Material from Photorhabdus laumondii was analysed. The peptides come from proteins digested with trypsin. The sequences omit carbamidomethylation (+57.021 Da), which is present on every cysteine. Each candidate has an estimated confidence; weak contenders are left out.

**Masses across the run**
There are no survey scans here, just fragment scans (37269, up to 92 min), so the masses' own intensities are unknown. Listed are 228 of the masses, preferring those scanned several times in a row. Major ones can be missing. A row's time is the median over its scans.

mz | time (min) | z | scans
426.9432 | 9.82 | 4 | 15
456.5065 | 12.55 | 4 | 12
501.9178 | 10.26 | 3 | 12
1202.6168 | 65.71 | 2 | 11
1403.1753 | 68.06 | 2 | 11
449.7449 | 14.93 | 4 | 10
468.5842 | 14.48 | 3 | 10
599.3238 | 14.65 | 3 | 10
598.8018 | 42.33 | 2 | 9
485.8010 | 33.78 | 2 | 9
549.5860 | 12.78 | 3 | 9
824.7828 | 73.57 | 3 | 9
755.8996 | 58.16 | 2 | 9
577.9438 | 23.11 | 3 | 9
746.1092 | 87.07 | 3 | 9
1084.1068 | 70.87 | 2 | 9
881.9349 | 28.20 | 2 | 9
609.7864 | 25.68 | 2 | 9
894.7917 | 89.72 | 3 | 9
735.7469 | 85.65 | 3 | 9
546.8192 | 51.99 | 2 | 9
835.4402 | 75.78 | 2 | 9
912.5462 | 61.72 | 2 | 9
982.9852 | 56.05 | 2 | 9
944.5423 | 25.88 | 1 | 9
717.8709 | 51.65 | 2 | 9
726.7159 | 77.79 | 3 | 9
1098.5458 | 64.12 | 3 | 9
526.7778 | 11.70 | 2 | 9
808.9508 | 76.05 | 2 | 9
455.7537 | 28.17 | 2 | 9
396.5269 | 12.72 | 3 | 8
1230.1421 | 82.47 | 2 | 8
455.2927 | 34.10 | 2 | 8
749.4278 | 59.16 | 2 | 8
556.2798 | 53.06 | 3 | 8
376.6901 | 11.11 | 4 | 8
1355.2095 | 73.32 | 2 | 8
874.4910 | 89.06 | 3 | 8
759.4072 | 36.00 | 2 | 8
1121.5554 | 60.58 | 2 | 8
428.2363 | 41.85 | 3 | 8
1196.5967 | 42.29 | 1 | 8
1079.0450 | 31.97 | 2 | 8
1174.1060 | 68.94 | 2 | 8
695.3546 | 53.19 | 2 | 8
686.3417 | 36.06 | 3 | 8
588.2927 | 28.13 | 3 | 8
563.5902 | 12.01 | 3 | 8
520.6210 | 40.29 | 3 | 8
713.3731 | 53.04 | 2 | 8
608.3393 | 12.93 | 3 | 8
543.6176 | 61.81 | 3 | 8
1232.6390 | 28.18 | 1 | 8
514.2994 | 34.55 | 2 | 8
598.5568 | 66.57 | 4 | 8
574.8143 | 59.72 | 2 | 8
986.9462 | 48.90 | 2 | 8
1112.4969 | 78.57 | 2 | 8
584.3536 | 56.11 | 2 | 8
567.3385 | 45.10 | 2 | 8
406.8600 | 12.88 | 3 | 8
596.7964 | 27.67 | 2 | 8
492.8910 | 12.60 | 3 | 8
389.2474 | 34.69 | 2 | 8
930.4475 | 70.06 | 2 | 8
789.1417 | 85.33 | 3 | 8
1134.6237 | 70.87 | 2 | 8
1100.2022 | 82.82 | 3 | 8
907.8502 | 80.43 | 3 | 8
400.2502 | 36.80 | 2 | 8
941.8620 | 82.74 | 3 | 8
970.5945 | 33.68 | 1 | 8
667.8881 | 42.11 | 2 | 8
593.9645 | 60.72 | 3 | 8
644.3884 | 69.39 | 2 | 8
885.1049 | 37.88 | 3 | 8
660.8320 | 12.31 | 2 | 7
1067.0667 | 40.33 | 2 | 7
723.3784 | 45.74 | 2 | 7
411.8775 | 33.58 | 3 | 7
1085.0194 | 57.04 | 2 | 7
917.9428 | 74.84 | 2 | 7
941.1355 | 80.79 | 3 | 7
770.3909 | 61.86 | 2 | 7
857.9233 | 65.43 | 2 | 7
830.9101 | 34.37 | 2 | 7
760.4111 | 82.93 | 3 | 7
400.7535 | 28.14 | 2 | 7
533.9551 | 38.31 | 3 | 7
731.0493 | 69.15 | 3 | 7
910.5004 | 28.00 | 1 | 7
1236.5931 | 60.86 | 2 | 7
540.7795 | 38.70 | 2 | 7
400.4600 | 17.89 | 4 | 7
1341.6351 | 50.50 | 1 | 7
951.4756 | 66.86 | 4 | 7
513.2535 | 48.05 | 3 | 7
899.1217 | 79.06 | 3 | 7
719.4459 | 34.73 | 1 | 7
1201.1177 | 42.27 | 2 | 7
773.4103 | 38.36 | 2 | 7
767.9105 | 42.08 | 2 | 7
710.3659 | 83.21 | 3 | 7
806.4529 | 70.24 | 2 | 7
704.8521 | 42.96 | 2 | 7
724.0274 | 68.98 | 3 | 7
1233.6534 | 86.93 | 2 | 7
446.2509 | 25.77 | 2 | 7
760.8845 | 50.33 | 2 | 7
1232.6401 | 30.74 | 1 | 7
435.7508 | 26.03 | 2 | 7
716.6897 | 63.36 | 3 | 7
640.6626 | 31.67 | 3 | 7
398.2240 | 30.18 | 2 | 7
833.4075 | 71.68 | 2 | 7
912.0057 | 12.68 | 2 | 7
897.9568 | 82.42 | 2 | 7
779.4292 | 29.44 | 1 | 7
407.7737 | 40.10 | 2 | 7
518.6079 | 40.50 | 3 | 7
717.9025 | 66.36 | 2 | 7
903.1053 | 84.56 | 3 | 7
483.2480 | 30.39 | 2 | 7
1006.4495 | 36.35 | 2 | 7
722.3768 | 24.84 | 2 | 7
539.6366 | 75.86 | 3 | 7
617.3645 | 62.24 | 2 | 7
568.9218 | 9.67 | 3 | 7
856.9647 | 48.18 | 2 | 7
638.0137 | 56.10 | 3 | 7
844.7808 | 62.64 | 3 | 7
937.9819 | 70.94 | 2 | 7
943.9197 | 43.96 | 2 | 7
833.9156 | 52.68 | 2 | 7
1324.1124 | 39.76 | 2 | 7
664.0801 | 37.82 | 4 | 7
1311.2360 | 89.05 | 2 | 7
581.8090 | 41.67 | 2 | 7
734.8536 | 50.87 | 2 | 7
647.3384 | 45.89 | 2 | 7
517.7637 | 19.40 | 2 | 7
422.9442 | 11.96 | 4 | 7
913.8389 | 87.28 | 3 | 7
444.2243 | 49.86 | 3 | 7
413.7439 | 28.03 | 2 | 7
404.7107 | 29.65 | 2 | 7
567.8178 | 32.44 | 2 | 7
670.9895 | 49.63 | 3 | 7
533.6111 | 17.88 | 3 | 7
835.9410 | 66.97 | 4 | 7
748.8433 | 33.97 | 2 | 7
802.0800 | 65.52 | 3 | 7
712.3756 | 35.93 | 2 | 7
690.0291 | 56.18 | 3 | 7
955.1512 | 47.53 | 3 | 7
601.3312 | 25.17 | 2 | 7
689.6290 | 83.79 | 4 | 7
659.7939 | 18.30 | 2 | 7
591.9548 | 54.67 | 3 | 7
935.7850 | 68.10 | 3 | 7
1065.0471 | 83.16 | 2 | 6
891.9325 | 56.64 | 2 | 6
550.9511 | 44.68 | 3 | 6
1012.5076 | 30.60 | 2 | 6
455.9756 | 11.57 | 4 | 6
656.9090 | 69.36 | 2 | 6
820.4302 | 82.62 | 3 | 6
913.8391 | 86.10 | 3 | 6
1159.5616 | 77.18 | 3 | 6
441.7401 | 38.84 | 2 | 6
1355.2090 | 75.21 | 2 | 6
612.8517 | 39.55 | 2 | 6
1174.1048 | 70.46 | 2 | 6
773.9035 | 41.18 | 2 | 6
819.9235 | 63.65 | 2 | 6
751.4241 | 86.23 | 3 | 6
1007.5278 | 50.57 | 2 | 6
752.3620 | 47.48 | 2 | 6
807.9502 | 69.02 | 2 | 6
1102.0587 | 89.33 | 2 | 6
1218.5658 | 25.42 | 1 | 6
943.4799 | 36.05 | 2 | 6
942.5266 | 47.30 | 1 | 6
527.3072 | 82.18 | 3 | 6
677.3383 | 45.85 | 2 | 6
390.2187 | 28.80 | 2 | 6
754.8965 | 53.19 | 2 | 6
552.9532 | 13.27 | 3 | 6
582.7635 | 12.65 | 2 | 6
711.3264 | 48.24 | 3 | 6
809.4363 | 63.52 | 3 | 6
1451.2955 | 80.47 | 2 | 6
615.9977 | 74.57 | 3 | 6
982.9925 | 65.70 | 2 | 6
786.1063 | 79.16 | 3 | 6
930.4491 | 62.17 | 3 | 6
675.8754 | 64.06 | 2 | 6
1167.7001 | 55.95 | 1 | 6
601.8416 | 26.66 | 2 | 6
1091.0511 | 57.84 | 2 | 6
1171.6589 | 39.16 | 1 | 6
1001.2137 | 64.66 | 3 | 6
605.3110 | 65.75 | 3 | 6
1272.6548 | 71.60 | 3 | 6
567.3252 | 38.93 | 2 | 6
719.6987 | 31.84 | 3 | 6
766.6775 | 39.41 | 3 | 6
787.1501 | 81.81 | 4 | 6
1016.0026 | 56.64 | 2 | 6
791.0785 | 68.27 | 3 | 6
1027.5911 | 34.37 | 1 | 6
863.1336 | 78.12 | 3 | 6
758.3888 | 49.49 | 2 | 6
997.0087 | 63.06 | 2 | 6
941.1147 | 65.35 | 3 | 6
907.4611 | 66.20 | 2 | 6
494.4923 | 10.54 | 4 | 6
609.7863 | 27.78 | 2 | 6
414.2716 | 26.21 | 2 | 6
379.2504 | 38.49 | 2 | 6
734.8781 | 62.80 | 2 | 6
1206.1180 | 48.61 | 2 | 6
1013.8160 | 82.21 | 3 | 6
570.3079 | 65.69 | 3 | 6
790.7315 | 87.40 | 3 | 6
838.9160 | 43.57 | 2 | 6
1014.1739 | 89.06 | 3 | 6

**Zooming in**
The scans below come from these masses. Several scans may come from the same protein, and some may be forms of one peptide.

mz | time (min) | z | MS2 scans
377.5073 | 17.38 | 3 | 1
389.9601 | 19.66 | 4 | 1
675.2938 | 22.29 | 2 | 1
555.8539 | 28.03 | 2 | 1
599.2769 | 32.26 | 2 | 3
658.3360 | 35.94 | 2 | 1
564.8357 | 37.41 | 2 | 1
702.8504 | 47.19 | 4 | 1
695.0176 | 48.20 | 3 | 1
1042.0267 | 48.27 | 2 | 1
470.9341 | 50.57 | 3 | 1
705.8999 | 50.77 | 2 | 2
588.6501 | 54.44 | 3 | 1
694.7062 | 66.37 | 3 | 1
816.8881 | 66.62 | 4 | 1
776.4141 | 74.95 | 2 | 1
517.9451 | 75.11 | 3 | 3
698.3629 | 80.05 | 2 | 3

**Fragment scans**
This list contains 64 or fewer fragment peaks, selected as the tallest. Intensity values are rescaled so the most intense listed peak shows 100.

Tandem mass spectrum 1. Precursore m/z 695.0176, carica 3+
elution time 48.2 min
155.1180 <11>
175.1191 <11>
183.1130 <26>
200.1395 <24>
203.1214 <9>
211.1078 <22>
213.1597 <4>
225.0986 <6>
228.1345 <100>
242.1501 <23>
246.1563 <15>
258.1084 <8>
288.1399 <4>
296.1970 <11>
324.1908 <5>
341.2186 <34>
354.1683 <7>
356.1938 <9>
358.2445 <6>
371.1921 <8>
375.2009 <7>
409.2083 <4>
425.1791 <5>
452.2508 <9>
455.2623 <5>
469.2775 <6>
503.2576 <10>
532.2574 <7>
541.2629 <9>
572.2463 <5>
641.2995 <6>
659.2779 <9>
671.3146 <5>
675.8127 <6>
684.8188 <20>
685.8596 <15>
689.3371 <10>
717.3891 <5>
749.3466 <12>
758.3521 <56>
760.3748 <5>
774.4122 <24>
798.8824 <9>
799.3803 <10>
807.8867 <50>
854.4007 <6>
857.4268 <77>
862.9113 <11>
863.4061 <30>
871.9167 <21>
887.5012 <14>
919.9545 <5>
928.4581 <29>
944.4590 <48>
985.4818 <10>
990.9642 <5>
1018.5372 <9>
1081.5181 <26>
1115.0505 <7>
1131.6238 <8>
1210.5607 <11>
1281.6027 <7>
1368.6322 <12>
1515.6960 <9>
Likeliest peptide: LNLQVFSAEHSPAWQEAR 99%
Annotation: y1 = 175.12, y2 = 246.16, y3 = 375.20, y4 = 503.26, y5 = 689.34, y6 = 760.37, y7 = 857.43, y8 = 944.46, y9 = 1081.52, y9^2 = 541.26, y10 = 1210.56, y11 = 1281.60, y11^2 = 641.30, y12 = 1368.63, y12^2 = 684.82, y13 = 1515.70, y13^2 = 758.35, y14^2 = 807.89, y15^2 = 871.92, y16^2 = 928.46, y17^2 = 985.48, b2 = 228.13, b3 = 341.22, b4 = 469.28, y9-18^2 = 532.26, y12-18^2 = 675.81, y13-18^2 = 749.35, y14-18^2 = 798.88, y14-17^2 = 799.38, y15-18^2 = 862.91, y15-17^2 = 863.41, b2-17 = 211.11, b3-17 = 324.19, b4-17 = 452.25, a2 = 200.14, int HS = 225.10, int LQ = 242.15, int QE = 258.11, int NLQ = 356.19, int SAEH = 425.18, int NLQV = 455.26

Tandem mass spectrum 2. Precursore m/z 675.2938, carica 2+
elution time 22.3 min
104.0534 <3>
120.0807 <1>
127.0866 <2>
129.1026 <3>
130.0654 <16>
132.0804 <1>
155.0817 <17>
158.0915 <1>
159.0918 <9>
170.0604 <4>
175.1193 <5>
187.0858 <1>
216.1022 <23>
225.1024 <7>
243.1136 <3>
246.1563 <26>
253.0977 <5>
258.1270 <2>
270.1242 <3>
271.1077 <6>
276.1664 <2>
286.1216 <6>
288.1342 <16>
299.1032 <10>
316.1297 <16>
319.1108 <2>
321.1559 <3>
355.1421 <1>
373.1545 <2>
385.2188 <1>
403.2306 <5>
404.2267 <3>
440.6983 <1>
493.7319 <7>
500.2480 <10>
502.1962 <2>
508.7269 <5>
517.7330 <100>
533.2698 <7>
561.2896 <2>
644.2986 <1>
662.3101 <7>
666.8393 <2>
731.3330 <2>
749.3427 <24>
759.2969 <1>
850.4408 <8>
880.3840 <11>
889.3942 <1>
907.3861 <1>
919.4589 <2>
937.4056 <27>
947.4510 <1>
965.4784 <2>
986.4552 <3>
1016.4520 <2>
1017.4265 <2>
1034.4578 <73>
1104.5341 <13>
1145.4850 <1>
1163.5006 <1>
Likeliest peptide: WEPGMSEEQTR 99%
Annotation: y1 = 175.12, y2 = 276.17, y3 = 404.23, y4 = 533.27, y5 = 662.31, y6 = 749.34, y7 = 880.38, y7^2 = 440.70, y8 = 937.41, y9 = 1034.46, y9^2 = 517.73, y10 = 1163.50, b2 = 316.13, y1-17 = 158.09, y5-18 = 644.30, y6-18 = 731.33, y9-18 = 1016.45, y9-17 = 1017.43, y9-18^2 = 508.73, y10-18 = 1145.49, a2 = 288.13, int PG-28 = 127.09, int PG = 155.08, int PGM = 286.12, int PGMS = 373.15, int PGMSE = 502.20, imm(M) = 104.05, imm(W) = 159.09

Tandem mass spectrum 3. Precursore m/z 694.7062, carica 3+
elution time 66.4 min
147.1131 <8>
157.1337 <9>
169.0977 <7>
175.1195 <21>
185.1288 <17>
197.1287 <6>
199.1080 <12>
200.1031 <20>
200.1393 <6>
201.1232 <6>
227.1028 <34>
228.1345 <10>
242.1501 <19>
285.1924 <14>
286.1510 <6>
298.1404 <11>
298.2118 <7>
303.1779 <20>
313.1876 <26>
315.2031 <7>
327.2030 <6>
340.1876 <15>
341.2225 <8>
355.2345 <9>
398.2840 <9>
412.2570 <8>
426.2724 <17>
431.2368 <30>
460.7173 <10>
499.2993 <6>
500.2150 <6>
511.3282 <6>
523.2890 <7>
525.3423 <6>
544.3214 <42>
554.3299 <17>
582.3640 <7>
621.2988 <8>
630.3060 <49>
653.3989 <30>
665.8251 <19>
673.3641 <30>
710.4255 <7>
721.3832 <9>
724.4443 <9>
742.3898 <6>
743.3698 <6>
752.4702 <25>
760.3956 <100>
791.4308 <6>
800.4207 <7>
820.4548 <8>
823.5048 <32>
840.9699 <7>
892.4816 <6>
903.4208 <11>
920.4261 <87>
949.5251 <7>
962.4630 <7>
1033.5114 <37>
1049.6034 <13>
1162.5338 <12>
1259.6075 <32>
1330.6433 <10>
Likeliest peptide: AGALLQVVAPELCSELQQR 99%
Annotation: y1 = 175.12, y2 = 303.18, y3 = 431.24, y4 = 544.32, y5 = 673.36, y6 = 760.40, y7 = 920.43, y7^2 = 460.72, y8 = 1033.51, y10 = 1259.61, y10^2 = 630.31, y11 = 1330.64, y11^2 = 665.83, b3 = 200.10, b4 = 313.19, b5 = 426.27, b6 = 554.33, b7 = 653.40, b8 = 752.47, b9 = 823.50, b11 = 1049.60, y2-17 = 286.15, y6-18 = 742.39, y6-17 = 743.37, y10-18^2 = 621.30, a4 = 285.19, int AL-28 = 157.13, int AP = 169.10, int AL = 185.13, int PE-28 = 199.11, int QV-28 = 200.14, int PE = 227.10, int QV = 228.13, int LQ = 242.15, int APE = 298.14, int ALL = 298.21, int QVV = 327.20, int PEL = 340.19, int LQV = 341.22, int LLQ = 355.23, int PELC = 500.22

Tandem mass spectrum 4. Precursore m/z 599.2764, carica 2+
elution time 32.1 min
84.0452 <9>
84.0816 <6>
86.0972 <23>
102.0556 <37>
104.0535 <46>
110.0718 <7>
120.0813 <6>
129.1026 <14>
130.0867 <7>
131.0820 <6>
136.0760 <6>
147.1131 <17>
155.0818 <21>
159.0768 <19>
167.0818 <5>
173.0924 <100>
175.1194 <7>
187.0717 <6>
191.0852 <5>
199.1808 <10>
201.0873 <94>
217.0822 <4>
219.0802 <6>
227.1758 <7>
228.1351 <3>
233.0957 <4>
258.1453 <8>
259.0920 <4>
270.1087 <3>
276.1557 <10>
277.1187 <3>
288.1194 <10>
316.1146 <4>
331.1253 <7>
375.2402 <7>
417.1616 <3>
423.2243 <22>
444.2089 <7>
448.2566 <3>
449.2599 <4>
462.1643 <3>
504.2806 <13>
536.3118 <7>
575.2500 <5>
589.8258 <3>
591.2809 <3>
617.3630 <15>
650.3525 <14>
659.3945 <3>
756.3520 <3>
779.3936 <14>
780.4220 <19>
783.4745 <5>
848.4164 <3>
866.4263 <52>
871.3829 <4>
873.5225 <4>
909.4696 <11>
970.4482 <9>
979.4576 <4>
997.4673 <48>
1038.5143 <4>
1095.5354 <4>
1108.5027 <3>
Likeliest peptide: AEMSENLFEK 99%
Annotation: y1 = 147.11, y2 = 276.16, y3 = 423.22, y4 = 536.31, y5 = 650.35, y6 = 779.39, y7 = 866.43, y8 = 997.47, b2 = 201.09, y1-18 = 129.10, y1-17 = 130.09, y2-18 = 258.15, y7-18 = 848.42, y8-18 = 979.46, y9-18 = 1108.50, a2 = 173.09, int MS-28 = 191.09, int SE = 217.08, int MS = 219.08, int NL = 228.14, int FE = 277.12, int SEN = 331.13, int SENL = 444.21, int MSEN = 462.16, imm(E-18) = 84.05, imm(K-17) = 84.08, imm(L/I) = 86.10, imm(E) = 102.06, imm(M) = 104.05, imm(F) = 120.08

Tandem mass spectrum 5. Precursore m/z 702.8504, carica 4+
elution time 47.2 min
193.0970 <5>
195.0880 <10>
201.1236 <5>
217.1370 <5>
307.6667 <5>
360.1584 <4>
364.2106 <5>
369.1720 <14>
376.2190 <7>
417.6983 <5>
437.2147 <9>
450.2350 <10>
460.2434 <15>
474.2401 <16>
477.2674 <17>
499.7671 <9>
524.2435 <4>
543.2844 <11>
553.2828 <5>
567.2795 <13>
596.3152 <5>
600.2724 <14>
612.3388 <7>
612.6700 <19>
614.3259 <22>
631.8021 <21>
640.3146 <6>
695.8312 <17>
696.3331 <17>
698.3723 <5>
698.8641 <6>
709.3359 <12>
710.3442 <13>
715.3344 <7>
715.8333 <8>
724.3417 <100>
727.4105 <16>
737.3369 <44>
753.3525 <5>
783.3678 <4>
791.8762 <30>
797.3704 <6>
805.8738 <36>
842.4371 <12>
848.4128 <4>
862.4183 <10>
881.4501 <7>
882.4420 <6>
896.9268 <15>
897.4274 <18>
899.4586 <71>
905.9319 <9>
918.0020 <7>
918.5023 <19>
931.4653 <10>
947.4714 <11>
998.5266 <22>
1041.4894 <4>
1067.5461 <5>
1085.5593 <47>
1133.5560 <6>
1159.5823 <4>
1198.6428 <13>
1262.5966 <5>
Likeliest peptide: HGLEYHPLWEQGYLSVGDIHTTQK 99%
Annotation: y3 = 376.22, y4 = 477.27, y5 = 614.33, y5^2 = 307.67, y6 = 727.41, y6^2 = 364.21, y7 = 842.44, y8 = 899.46, y8^2 = 450.24, y9 = 998.53, y9^2 = 499.77, y10 = 1085.56, y10^2 = 543.28, y11 = 1198.64, y16^2 = 931.47, b2 = 195.09, b4 = 437.21, b5 = 600.27, b6 = 737.34, b6^2 = 369.17, b7^2 = 417.70, b8 = 947.47, b8^2 = 474.24, b9 = 1133.56, b9^2 = 567.28, b10 = 1262.60, b10^2 = 631.80, b11^2 = 695.83, b12^2 = 724.34, b13^2 = 805.87, b14^2 = 862.42, b15^2 = 905.93, b18^2 = 1041.49, y4-17 = 460.24, y5-18 = 596.32, y8-18 = 881.45, y10-18 = 1067.55, b12-18^2 = 715.33, b12-17^2 = 715.83, b15-18^2 = 896.93, a6 = 709.34, int LS = 201.12, b11^2 13C = 696.33, y8-18 13C = 882.44, b15-18^2 13C = 897.43

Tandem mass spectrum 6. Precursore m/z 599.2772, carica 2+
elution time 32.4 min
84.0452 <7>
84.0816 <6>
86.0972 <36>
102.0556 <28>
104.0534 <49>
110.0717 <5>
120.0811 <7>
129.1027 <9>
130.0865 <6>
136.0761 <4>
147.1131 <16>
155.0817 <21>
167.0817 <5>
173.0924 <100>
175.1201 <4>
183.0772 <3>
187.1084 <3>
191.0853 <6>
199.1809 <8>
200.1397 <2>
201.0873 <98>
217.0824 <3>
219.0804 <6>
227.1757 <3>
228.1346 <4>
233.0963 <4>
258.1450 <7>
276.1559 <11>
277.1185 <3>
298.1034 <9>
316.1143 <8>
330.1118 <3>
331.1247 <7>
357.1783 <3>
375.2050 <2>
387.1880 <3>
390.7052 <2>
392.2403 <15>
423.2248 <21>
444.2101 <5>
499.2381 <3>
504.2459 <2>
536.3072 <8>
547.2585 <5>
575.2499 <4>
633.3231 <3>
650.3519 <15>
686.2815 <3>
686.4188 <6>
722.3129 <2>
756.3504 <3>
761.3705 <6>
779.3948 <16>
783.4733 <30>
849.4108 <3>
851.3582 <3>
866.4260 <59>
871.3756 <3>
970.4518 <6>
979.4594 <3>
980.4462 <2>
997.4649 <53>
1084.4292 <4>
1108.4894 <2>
The same precursor as scan 4 and at about the same time. Recurring here: scan 4's y1, y2, y3, y4, y5, y6, y7 and y8.
Likeliest peptide: AEMSENLFEK 99%
Annotation: y1 = 147.11, y2 = 276.16, y3 = 423.22, y4 = 536.31, y5 = 650.35, y6 = 779.39, y7 = 866.43, y8 = 997.46, y8^2 = 499.24, b2 = 201.09, y1-18 = 129.10, y1-17 = 130.09, y2-18 = 258.15, y5-17 = 633.32, y8-18 = 979.46, y8-17 = 980.45, b2-18 = 183.08, a2 = 173.09, int MS-28 = 191.09, int NL-28 = 200.14, int SE = 217.08, int MS = 219.08, int NL = 228.13, int FE = 277.12, int SEN = 331.12, int ENL = 357.18, int NLF = 375.21, int SENL = 444.21, int ENLF = 504.25, imm(E-18) = 84.05, imm(K-17) = 84.08, imm(L/I) = 86.10, imm(E) = 102.06, imm(M) = 104.05, imm(F) = 120.08

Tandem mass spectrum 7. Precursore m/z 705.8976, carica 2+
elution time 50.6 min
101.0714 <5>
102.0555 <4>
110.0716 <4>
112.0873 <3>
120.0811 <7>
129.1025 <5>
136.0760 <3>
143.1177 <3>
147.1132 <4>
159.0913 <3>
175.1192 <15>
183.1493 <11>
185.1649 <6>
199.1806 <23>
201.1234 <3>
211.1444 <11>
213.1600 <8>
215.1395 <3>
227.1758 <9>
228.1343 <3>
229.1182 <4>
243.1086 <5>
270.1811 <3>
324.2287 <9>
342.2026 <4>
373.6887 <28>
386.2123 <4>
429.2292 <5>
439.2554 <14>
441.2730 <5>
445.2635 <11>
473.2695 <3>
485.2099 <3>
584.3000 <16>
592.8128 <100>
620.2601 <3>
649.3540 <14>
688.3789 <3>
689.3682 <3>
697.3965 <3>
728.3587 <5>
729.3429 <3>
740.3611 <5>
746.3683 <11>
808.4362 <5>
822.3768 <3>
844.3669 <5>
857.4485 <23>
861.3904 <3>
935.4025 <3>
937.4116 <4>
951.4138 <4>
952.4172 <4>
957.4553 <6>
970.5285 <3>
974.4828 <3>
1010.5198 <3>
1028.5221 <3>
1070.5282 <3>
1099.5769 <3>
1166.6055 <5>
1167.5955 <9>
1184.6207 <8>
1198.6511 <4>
Likeliest peptide: ILPIIDWDNRR 99%
Annotation: y1 = 175.12, y3 = 445.26, y5 = 746.37, y5^2 = 373.69, y6 = 861.39, y7 = 974.48, y9 = 1184.62, y9^2 = 592.81, y10^2 = 649.35, b2 = 227.18, b3 = 324.23, y5-18 = 728.36, y5-17 = 729.34, y6-17 = 844.37, y7-17 = 957.46, y9-18 = 1166.61, y9-17 = 1167.60, y9-17^2 = 584.30, a2 = 199.18, int LP-28 = 183.15, int ID-28 = 201.12, int LP = 211.14, int ID = 229.12, int IID = 342.20, int PIID = 439.26, int PIIDWD = 740.36, imm(R-17) = 112.09, imm(W) = 159.09
Probably co-isolated: IVVELPGIQDTAR/2 at m/z 705.90, with b2 = 213.16, b4 = 441.27, y8 = 857.45, y9 = 970.53, y10 = 1099.58, y11 = 1198.65

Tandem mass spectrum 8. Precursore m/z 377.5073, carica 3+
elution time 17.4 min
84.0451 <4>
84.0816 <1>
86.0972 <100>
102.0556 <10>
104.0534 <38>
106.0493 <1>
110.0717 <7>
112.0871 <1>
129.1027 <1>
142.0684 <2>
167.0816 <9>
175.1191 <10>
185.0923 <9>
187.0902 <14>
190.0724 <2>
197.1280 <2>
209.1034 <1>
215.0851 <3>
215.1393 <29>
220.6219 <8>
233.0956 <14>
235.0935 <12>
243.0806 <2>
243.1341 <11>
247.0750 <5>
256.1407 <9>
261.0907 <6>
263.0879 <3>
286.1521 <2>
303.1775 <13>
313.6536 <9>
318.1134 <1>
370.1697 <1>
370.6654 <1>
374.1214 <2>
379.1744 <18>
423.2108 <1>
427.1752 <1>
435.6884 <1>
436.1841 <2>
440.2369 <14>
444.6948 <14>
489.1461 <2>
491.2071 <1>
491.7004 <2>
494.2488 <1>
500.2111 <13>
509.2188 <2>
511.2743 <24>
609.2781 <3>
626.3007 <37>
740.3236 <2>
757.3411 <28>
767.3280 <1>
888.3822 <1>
Likeliest peptide: LEMMDAHQR 99%
Annotation: y1 = 175.12, y2 = 303.18, y3 = 440.24, y3^2 = 220.62, y4 = 511.27, y4^2 = 256.14, y5 = 626.30, y5^2 = 313.65, y6 = 757.34, y6^2 = 379.17, y7 = 888.38, y7^2 = 444.69, y8^2 = 509.22, b2 = 243.13, y2-17 = 286.15, y3-17 = 423.21, y4-17 = 494.25, y5-17 = 609.28, y6-18^2 = 370.17, y6-17^2 = 370.67, y7-18^2 = 435.69, y7-17^2 = 436.18, y8-18^2 = 500.21, a2 = 215.14, int AH = 209.10, int EM-28 = 233.10, int MM-28 = 235.09, int EM-18 = 243.08, int MD = 247.08, int EM = 261.09, int MM = 263.09, int MDA = 318.11, imm(E-18) = 84.05, imm(L/I) = 86.10, imm(E) = 102.06, imm(M) = 104.05, imm(H) = 110.07, imm(R-17) = 112.09

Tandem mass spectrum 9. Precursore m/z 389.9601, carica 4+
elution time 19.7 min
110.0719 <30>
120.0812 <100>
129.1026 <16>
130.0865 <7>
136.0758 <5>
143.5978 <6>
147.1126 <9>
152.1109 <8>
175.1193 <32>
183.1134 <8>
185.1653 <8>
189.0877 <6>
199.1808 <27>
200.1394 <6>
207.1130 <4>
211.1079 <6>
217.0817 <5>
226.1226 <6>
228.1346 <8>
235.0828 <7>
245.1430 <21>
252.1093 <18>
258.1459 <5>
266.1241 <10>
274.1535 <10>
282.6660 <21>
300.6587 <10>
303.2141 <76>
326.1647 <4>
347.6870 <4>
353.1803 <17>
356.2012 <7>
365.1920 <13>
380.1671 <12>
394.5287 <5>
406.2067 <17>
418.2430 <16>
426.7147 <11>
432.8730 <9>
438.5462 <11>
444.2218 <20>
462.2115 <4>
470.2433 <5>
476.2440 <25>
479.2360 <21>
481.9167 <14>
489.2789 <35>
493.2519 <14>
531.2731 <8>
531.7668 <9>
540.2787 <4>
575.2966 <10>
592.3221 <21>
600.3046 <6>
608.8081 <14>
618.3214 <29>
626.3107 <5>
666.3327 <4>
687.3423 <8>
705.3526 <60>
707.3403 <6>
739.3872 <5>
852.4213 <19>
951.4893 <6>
Likeliest peptide: ILNHQVFSEADKR 99%
Annotation: y1 = 175.12, y2 = 303.21, y2^2 = 152.11, y3 = 418.24, y4 = 489.28, y4^2 = 245.14, y5 = 618.32, y6 = 705.35, y6^2 = 353.18, y7 = 852.42, y7^2 = 426.71, y8 = 951.49, y8^2 = 476.24, y9^2 = 540.28, y10^2 = 608.81, y10^3 = 406.21, y11^3 = 444.22, y12^3 = 481.92, y2-17^2 = 143.60, y5-18 = 600.30, y5-18^2 = 300.66, y6-18 = 687.34, y9-18^2 = 531.27, y9-17^2 = 531.77, a2 = 199.18, int SE-28 = 189.09, int LN-28 = 200.14, int SE = 217.08, int LN = 228.13, int NH = 252.11, int HQ = 266.12, int LNH = 365.19, int NHQ = 380.17, int NHQV = 479.24, int LNHQ = 493.25, imm(H) = 110.07, imm(F) = 120.08

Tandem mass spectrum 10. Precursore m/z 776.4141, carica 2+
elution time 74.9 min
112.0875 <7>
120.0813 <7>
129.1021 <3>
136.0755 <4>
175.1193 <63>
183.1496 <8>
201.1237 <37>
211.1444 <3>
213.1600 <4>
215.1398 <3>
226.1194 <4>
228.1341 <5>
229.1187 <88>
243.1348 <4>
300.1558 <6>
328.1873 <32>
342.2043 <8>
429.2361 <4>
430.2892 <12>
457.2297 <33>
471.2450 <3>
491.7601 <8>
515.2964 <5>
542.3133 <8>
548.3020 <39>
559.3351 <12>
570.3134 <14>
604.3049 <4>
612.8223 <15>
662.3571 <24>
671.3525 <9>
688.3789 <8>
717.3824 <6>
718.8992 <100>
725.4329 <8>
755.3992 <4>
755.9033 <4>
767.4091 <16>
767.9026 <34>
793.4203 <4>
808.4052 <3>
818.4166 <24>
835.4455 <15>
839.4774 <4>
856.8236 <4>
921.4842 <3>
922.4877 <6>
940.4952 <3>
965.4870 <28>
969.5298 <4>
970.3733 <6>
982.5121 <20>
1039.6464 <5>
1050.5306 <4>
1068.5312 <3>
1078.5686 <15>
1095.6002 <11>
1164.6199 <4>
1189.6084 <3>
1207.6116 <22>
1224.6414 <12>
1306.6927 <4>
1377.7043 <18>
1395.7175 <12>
Likeliest peptide: DLVELFFEEVRR 99%
Annotation: y1 = 175.12, y3 = 430.29, y4 = 559.34, y5 = 688.38, y6 = 835.45, y7 = 982.51, y7^2 = 491.76, y8 = 1095.60, y8^2 = 548.30, y9 = 1224.64, y9^2 = 612.82, y10^2 = 662.36, y11^2 = 718.90, b2 = 229.12, b3 = 328.19, b4 = 457.23, b5 = 570.31, b6 = 717.38, b11 = 1377.70, y5-17 = 671.35, y6-17 = 818.42, y7-17 = 965.49, y8-17 = 1078.57, y9-17 = 1207.61, y9-17^2 = 604.30, y10-17 = 1306.69, a2 = 201.12, a4 = 429.24, a5 = 542.31, precursor-18^2 = 767.41, precursor-17^2 = 767.90, int LV = 213.16, int EL-28 = 215.14, int EL = 243.13, int LVE = 342.20, imm(R-17) = 112.09, imm(F) = 120.08

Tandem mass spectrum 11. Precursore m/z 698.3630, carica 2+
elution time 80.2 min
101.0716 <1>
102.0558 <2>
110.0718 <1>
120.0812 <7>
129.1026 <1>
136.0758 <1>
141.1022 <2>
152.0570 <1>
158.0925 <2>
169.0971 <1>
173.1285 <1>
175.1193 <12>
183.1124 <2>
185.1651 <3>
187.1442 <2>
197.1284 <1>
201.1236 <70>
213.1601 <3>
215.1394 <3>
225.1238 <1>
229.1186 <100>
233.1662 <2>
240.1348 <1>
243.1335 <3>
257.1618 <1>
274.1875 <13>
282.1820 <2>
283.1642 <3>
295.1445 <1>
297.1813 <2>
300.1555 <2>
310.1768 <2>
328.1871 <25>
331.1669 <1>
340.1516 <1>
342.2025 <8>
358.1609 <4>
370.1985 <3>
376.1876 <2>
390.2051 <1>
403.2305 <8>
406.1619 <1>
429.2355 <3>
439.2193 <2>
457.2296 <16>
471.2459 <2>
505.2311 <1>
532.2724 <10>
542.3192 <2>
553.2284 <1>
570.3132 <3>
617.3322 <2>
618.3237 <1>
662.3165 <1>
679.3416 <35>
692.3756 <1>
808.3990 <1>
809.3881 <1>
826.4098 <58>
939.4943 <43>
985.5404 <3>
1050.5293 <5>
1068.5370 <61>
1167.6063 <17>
Compared with scan 10, the neutral mass is about 156.10 Da lighter. Shared peaks include that scan's b2, b3, b4, b5 and y1. Shifted by that mass: scan 10's y3 to 274.19 (y2 here), y4 to 403.23 (y3 here), y5 to 532.27 (y4 here), y6 to 679.34 (y5 here), y7 to 826.41 (y6 here).
Likeliest peptide: DLVELFFEEVR 99%
Annotation: y1 = 175.12, y2 = 274.19, y3 = 403.23, y4 = 532.27, y5 = 679.34, y6 = 826.41, y7 = 939.49, y8 = 1068.54, y9 = 1167.61, b2 = 229.12, b3 = 328.19, b4 = 457.23, b5 = 570.31, y1-17 = 158.09, y2-17 = 257.16, y5-17 = 662.32, y5-18^2 = 331.17, y6-18 = 808.40, y6-17 = 809.39, y8-18 = 1050.53, b3-18 = 310.18, b4-18 = 439.22, a2 = 201.12, a4 = 429.24, a5 = 542.32, int LV-28 = 185.17, int LV = 213.16, int EL-28 = 215.14, int EL-18 = 225.12, int EL = 243.13, int FF = 295.14, int EEV-18 = 340.15, int LVE = 342.20, int EEV = 358.16, int ELF = 390.21, int FEE = 406.16, int FEEV = 505.23, int FFEE = 553.23, imm(E) = 102.06, imm(F) = 120.08

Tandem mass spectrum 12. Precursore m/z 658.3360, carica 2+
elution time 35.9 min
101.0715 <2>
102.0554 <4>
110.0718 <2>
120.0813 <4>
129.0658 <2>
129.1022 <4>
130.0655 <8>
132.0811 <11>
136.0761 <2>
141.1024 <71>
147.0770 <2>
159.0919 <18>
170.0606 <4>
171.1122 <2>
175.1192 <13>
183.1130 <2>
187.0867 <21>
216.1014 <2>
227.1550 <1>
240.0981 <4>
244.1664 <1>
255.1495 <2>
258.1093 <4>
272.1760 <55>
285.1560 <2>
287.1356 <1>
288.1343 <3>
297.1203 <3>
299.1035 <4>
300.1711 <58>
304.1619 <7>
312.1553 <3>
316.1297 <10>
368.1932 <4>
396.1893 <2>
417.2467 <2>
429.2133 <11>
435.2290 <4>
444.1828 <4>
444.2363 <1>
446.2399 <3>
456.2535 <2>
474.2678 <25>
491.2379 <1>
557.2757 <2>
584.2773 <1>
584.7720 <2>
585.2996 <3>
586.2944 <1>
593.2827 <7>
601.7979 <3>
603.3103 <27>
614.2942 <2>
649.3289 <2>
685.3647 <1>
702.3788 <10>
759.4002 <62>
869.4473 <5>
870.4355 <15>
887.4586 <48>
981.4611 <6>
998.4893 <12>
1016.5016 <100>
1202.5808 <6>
Likeliest peptide: LWEQGVEGIER 99%
Annotation: y1 = 175.12, y2 = 304.16, y3 = 417.25, y4 = 474.27, y5 = 603.31, y6 = 702.38, y7 = 759.40, y8 = 887.46, y8^2 = 444.24, y9 = 1016.50, y10 = 1202.58, y10^2 = 601.80, b2 = 300.17, b3 = 429.21, b4 = 557.28, b5 = 614.29, y2-17 = 287.14, y4-18 = 456.25, y5-18 = 585.30, y8-18 = 869.45, y8-17 = 870.44, y8-18^2 = 435.23, y9-18 = 998.49, y10-17^2 = 593.28, a2 = 272.18, a5 = 586.29, precursor-18^2 = 649.33, int GI = 171.11, int EQ-18 = 240.10, int EQ = 258.11, int QGV = 285.16, int WE-28 = 288.13, int WE = 316.13, int WEQ = 444.18, imm(Q) = 101.07, imm(E) = 102.06, imm(W) = 159.09

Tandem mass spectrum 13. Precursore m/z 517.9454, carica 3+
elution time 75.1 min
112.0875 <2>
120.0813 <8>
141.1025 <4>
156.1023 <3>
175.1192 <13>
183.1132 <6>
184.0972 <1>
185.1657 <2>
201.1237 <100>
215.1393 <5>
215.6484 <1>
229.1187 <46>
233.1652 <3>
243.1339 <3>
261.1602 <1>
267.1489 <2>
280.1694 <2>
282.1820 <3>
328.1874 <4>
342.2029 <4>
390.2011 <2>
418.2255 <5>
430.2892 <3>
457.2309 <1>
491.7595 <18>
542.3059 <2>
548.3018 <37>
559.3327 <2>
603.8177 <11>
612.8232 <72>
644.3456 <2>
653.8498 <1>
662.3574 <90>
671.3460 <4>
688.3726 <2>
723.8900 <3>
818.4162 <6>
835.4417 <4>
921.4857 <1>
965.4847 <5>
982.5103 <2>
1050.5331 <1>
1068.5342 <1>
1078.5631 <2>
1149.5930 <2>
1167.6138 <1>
The same neutral mass as scan 10, in a different charge state and at about the same time. Recurring here: scan 10's y4, y5, y6, y7, y7^2, y8^2, y9^2 and y10^2.
Likeliest peptide: DLVELFFEEVRR 99%
Annotation: y1 = 175.12, y3 = 430.29, y3^2 = 215.65, y4 = 559.33, y4^2 = 280.17, y5 = 688.37, y6 = 835.44, y6^2 = 418.23, y7 = 982.51, y7^2 = 491.76, y8^2 = 548.30, y9^2 = 612.82, y10^2 = 662.36, b2 = 229.12, b3 = 328.19, b4 = 457.23, y4-17 = 542.31, y5-17 = 671.35, y6-17 = 818.42, y7-17 = 965.48, y8-17 = 1078.56, y9-18^2 = 603.82, y10-17^2 = 653.85, a2 = 201.12, int EL-28 = 215.14, int LF-28 = 233.17, int EL = 243.13, int LF = 261.16, int LVE = 342.20, int ELF = 390.20, imm(R-17) = 112.09, imm(F) = 120.08

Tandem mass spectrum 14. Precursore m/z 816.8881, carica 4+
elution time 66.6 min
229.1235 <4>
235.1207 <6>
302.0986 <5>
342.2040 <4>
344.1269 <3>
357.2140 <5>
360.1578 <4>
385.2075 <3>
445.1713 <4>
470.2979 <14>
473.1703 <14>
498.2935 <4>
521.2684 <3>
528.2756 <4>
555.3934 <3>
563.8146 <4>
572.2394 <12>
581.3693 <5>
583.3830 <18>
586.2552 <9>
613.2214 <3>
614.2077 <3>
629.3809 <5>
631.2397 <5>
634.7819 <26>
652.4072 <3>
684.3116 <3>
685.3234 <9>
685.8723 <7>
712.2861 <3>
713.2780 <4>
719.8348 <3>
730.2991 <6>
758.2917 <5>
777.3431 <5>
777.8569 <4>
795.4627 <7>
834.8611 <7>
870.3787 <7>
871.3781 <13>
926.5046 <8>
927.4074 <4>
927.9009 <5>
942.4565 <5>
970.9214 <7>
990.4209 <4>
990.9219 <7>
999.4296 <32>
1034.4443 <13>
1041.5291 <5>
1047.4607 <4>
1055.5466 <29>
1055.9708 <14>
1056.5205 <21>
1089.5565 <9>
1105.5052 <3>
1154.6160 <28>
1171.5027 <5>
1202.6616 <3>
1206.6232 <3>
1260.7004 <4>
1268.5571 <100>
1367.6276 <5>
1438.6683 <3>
Likeliest peptide: LKDILPDMEVIGSNADDAVPHYLCEMYR 99%
Annotation: y5 = 758.29, y6 = 871.38, y7 = 1034.44, y8 = 1171.50, y8^2 = 586.26, y9 = 1268.56, y9^2 = 634.78, y10 = 1367.63, y10^2 = 684.31, y11 = 1438.67, y11^2 = 719.83, y12^2 = 777.34, y13^2 = 834.86, y14^2 = 870.38, y15^2 = 927.41, y16^2 = 970.92, y17^2 = 999.43, y18^2 = 1055.97, y19^2 = 1105.51, b3 = 357.21, b4 = 470.30, b5 = 583.38, b7 = 795.46, b8 = 926.50, b9 = 1055.55, b9^2 = 528.28, b10 = 1154.62, y17-18^2 = 990.42, y17-17^2 = 990.92, y18-17^2 = 1047.46, a5 = 555.39, int PH = 235.12, int ADD = 302.10, int DIL = 342.20, int PDM = 344.13, int MEV = 360.16, int PDME = 473.17, int PDMEV = 572.24, int PDMEVI = 685.32, y12^2 13C = 777.86, y15^2 13C = 927.90

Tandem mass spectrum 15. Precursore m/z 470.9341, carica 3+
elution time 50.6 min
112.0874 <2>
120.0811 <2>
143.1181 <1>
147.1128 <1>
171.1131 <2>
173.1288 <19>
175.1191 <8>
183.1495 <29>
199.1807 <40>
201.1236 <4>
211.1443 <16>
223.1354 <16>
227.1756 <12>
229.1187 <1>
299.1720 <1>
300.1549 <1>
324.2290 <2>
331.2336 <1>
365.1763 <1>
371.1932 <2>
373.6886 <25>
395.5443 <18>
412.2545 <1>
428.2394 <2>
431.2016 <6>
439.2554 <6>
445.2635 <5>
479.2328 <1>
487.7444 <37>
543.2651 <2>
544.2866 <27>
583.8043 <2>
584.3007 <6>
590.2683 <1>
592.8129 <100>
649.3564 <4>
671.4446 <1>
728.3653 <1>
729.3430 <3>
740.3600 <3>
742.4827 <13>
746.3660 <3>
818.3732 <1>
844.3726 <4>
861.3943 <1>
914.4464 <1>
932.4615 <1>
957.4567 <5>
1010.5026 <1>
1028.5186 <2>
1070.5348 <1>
The same neutral mass as scan 7, at another charge and at about the same time. The peaks in common include that scan's b3, y1, y3, y5, y5^2, y6, y9^2 and y10^2.
Likeliest peptide: ILPIIDWDNRR 99%
Annotation: y1 = 175.12, y3 = 445.26, y3^2 = 223.14, y5 = 746.37, y5^2 = 373.69, y6 = 861.39, y6^2 = 431.20, y7^2 = 487.74, y8^2 = 544.29, y9^2 = 592.81, y9^3 = 395.54, y10^2 = 649.36, b2 = 227.18, b3 = 324.23, y3-17 = 428.24, y4-17 = 543.27, y5-18 = 728.37, y5-17 = 729.34, y5-17^2 = 365.18, y6-17 = 844.37, y7-17 = 957.46, y7-17^2 = 479.23, y8-17 = 1070.53, y9-18^2 = 583.80, y9-17^2 = 584.30, a2 = 199.18, int LP-28 = 183.15, int ID-28 = 201.12, int LP = 211.14, int ID = 229.12, int PIID = 439.26, int PIIDWD = 740.36, imm(R-17) = 112.09

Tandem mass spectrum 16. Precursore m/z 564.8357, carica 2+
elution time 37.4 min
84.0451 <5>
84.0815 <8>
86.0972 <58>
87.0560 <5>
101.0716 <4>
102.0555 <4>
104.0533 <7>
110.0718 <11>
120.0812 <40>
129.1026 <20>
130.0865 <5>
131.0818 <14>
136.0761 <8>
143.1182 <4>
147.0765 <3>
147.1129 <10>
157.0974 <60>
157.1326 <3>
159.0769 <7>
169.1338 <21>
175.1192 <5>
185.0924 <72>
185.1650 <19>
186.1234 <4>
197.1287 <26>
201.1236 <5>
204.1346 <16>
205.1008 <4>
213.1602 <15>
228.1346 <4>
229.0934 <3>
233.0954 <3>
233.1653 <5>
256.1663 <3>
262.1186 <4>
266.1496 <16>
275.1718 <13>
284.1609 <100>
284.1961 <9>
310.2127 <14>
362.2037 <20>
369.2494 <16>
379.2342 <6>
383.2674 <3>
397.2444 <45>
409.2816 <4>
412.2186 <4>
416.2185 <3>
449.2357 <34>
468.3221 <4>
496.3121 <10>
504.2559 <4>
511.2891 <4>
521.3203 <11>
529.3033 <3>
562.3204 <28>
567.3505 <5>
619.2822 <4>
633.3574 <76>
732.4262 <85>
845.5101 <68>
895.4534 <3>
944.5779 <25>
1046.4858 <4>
Likeliest peptide: SPVLVAISSAGK 99%
Annotation: y1 = 147.11, y2 = 204.13, y3 = 275.17, y4 = 362.20, y5 = 449.24, y6 = 562.32, y7 = 633.36, y8 = 732.43, y9 = 845.51, y10 = 944.58, y11^2 = 521.32, b2 = 185.09, b3 = 284.16, b4 = 397.24, b5 = 496.31, b6 = 567.35, y1-18 = 129.10, y1-17 = 130.09, y2-18 = 186.12, b3-18 = 266.15, b4-18 = 379.23, a2 = 157.10, a3 = 256.17, a4 = 369.25, a5 = 468.32, int SA-28 = 131.08, int SA = 159.08, int PV-28 = 169.13, int VL-28 = 185.17, int PV = 197.13, int IS = 201.12, int VL = 213.16, int LVA = 284.20, int PVL = 310.21, int VLVA = 383.27, int PVLV = 409.28, imm(K-17) = 84.08, imm(L/I) = 86.10

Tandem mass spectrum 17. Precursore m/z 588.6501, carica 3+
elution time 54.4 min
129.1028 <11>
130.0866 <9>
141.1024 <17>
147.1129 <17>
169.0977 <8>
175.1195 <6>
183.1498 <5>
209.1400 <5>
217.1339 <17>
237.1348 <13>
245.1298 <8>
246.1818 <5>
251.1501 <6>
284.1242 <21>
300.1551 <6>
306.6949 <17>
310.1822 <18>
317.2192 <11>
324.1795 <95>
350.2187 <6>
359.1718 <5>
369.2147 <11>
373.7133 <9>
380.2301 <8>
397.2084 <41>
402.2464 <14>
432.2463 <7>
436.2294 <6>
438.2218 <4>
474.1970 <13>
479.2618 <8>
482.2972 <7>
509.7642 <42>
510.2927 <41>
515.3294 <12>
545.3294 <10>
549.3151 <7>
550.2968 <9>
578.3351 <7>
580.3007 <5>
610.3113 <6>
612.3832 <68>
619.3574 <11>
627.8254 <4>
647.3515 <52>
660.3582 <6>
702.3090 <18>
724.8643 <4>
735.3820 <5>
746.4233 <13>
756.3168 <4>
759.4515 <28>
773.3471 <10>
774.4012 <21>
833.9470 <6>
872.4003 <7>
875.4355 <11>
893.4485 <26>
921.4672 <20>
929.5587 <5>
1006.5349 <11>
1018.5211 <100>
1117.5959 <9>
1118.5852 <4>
Likeliest peptide: no confident match
Seems to contain ions of: VHQALADTGIFPLGGIR/3 at m/z 589.00, with y1 = 175.12, b2 = 237.13, y4 = 402.25, b4 = 436.23, y5 = 515.33, b5 = 549.32, y6 = 612.38, b7 = 735.38, y7 = 759.45, b9 = 893.45, y9 = 929.56, b10 = 1006.53

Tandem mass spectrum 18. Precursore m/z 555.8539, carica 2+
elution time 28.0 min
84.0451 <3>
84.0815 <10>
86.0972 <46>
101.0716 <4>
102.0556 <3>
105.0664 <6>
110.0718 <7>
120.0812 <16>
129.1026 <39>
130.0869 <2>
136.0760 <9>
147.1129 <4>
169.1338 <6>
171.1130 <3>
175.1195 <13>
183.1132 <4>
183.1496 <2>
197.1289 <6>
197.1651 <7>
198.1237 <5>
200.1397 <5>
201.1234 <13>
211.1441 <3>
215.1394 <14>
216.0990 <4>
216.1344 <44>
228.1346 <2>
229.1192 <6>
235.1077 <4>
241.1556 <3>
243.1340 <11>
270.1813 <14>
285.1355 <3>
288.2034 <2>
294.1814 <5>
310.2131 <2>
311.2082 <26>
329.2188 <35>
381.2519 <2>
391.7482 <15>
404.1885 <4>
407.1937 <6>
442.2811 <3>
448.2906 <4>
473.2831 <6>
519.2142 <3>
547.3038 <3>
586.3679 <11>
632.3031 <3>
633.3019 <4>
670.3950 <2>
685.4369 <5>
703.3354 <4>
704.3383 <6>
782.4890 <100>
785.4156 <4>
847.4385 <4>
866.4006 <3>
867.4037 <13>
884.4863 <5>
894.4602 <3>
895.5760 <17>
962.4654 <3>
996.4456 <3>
Likeliest peptide: SKLPVLAVQR 99%
Annotation: y1 = 175.12, y4 = 473.28, y5 = 586.37, y6 = 685.44, y7 = 782.49, y7^2 = 391.75, y8 = 895.58, y8^2 = 448.29, b2 = 216.13, b3 = 329.22, b2-18 = 198.12, b3-18 = 311.21, int PV-28 = 169.13, int AV = 171.11, int LP-28 = 183.15, int PV = 197.13, int VQ-28 = 200.14, int LP = 211.14, int VQ = 228.13, int LPV = 310.21, int PVLA = 381.25, imm(Q-17) = 84.05, imm(K-17) = 84.08, imm(L/I) = 86.10, imm(Q) = 101.07

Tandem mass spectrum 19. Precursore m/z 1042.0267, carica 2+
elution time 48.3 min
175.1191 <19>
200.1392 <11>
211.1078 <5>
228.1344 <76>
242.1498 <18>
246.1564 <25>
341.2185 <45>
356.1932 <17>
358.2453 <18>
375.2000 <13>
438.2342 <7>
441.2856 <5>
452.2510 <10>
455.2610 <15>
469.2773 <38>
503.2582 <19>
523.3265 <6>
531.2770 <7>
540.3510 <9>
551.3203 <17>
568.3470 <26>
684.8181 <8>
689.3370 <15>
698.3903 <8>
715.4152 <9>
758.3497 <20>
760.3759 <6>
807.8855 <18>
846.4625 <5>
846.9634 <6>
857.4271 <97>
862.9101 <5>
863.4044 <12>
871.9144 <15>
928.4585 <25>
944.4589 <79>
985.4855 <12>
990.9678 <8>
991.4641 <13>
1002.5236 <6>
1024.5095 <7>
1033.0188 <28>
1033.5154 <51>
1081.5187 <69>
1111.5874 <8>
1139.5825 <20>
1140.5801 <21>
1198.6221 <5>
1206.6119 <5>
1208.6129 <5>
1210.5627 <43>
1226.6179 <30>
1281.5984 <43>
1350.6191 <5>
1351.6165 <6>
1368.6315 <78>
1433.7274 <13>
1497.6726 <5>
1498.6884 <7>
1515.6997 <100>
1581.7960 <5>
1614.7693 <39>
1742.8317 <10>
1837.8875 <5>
The same neutral mass as scan 1, in a different charge state and at about the same time. The peaks in common include that scan's y12, y12^2, y13, y13^2, y14^2, y15^2, y16^2 and y17^2.
Likeliest peptide: LNLQVFSAEHSPAWQEAR 99%
Annotation: y1 = 175.12, y2 = 246.16, y3 = 375.20, y4 = 503.26, y5 = 689.34, y6 = 760.38, y7 = 857.43, y8 = 944.46, y9 = 1081.52, y10 = 1210.56, y11 = 1281.60, y12 = 1368.63, y12^2 = 684.82, y13 = 1515.70, y13^2 = 758.35, y14 = 1614.77, y14^2 = 807.89, y15 = 1742.83, y15^2 = 871.91, y16^2 = 928.46, y17^2 = 985.49, b2 = 228.13, b3 = 341.22, b4 = 469.28, b5 = 568.35, b6 = 715.42, b9 = 1002.52, b10 = 1139.58, b11 = 1226.62, b16 = 1837.89, y12-18 = 1350.62, y15-18^2 = 862.91, y15-17^2 = 863.40, b2-17 = 211.11, b4-17 = 452.25, b5-17 = 551.32, b6-17 = 698.39, b11-18 = 1208.61, a2 = 200.14, a4 = 441.29, a5 = 540.35, a10 = 1111.59, a11 = 1198.62, precursor-18^2 = 1033.02, precursor-17^2 = 1033.52, int LQ = 242.15, int NLQ = 356.19, int NLQV = 455.26, b10 13C = 1140.58, y12-18 13C = 1351.62

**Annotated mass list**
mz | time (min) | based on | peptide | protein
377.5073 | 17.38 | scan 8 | LEMMDAHQR | cysH
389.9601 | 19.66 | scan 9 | ILNHQVFSEADKR | cysG
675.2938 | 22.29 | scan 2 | WEPGMSEEQTR | cysH
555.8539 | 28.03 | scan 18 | SKLPVLAVQR | cysH
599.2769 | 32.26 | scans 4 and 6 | AEMSENLFEK | ihfA
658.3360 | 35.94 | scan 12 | LWEQGVEGIER | cysH
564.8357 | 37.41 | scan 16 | SPVLVAISSAGK | cysG
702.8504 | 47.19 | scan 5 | HGLEYHPLWEQGYLSVGDIHTTQK | cysH
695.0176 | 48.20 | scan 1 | LNLQVFSAEHSPAWQEAR | cysH
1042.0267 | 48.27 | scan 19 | LNLQVFSAEHSPAWQEAR | cysH
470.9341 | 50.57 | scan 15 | ILPIIDWDNRR | cysH
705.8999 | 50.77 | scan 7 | ILPIIDWDNRR | cysH
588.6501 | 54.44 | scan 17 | unlabelled | -
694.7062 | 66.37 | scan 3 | AGALLQVVAPELCSELQQR | cysG
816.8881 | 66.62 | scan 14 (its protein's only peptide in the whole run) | LKDILPDMEVIGSNADDAVPHYLCEMYR | yigL (rests on one peptide)
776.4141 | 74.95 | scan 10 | DLVELFFEEVRR | ihfA
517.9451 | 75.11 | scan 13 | DLVELFFEEVRR | ihfA
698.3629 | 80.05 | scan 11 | DLVELFFEEVR | ihfA

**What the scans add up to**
- Scans 1, 2, 5, 7, 8, 12, 15, 18 and 19: 7 peptides of Phosphoadenosine 5'-phosphosulfate reductase (cysH, Q7MB85). These scans cover residues 28-36, 99-116, 120-130, 165-174, 179-189 and 197-231 of its 244 residues.
- Scans 3, 9 and 16: 3 peptides of Siroheme synthase (cysG, Q7N8L2). These scans cover residues 34-52, 84-96 and 120-131 of its 470 residues.
- Scans 4, 6, 10, 11 and 13: 3 peptides of Integration host factor subunit alpha (ihfA, Q7N3Q2). These scans cover residues 6-15 and 25-36 of its 98 residues.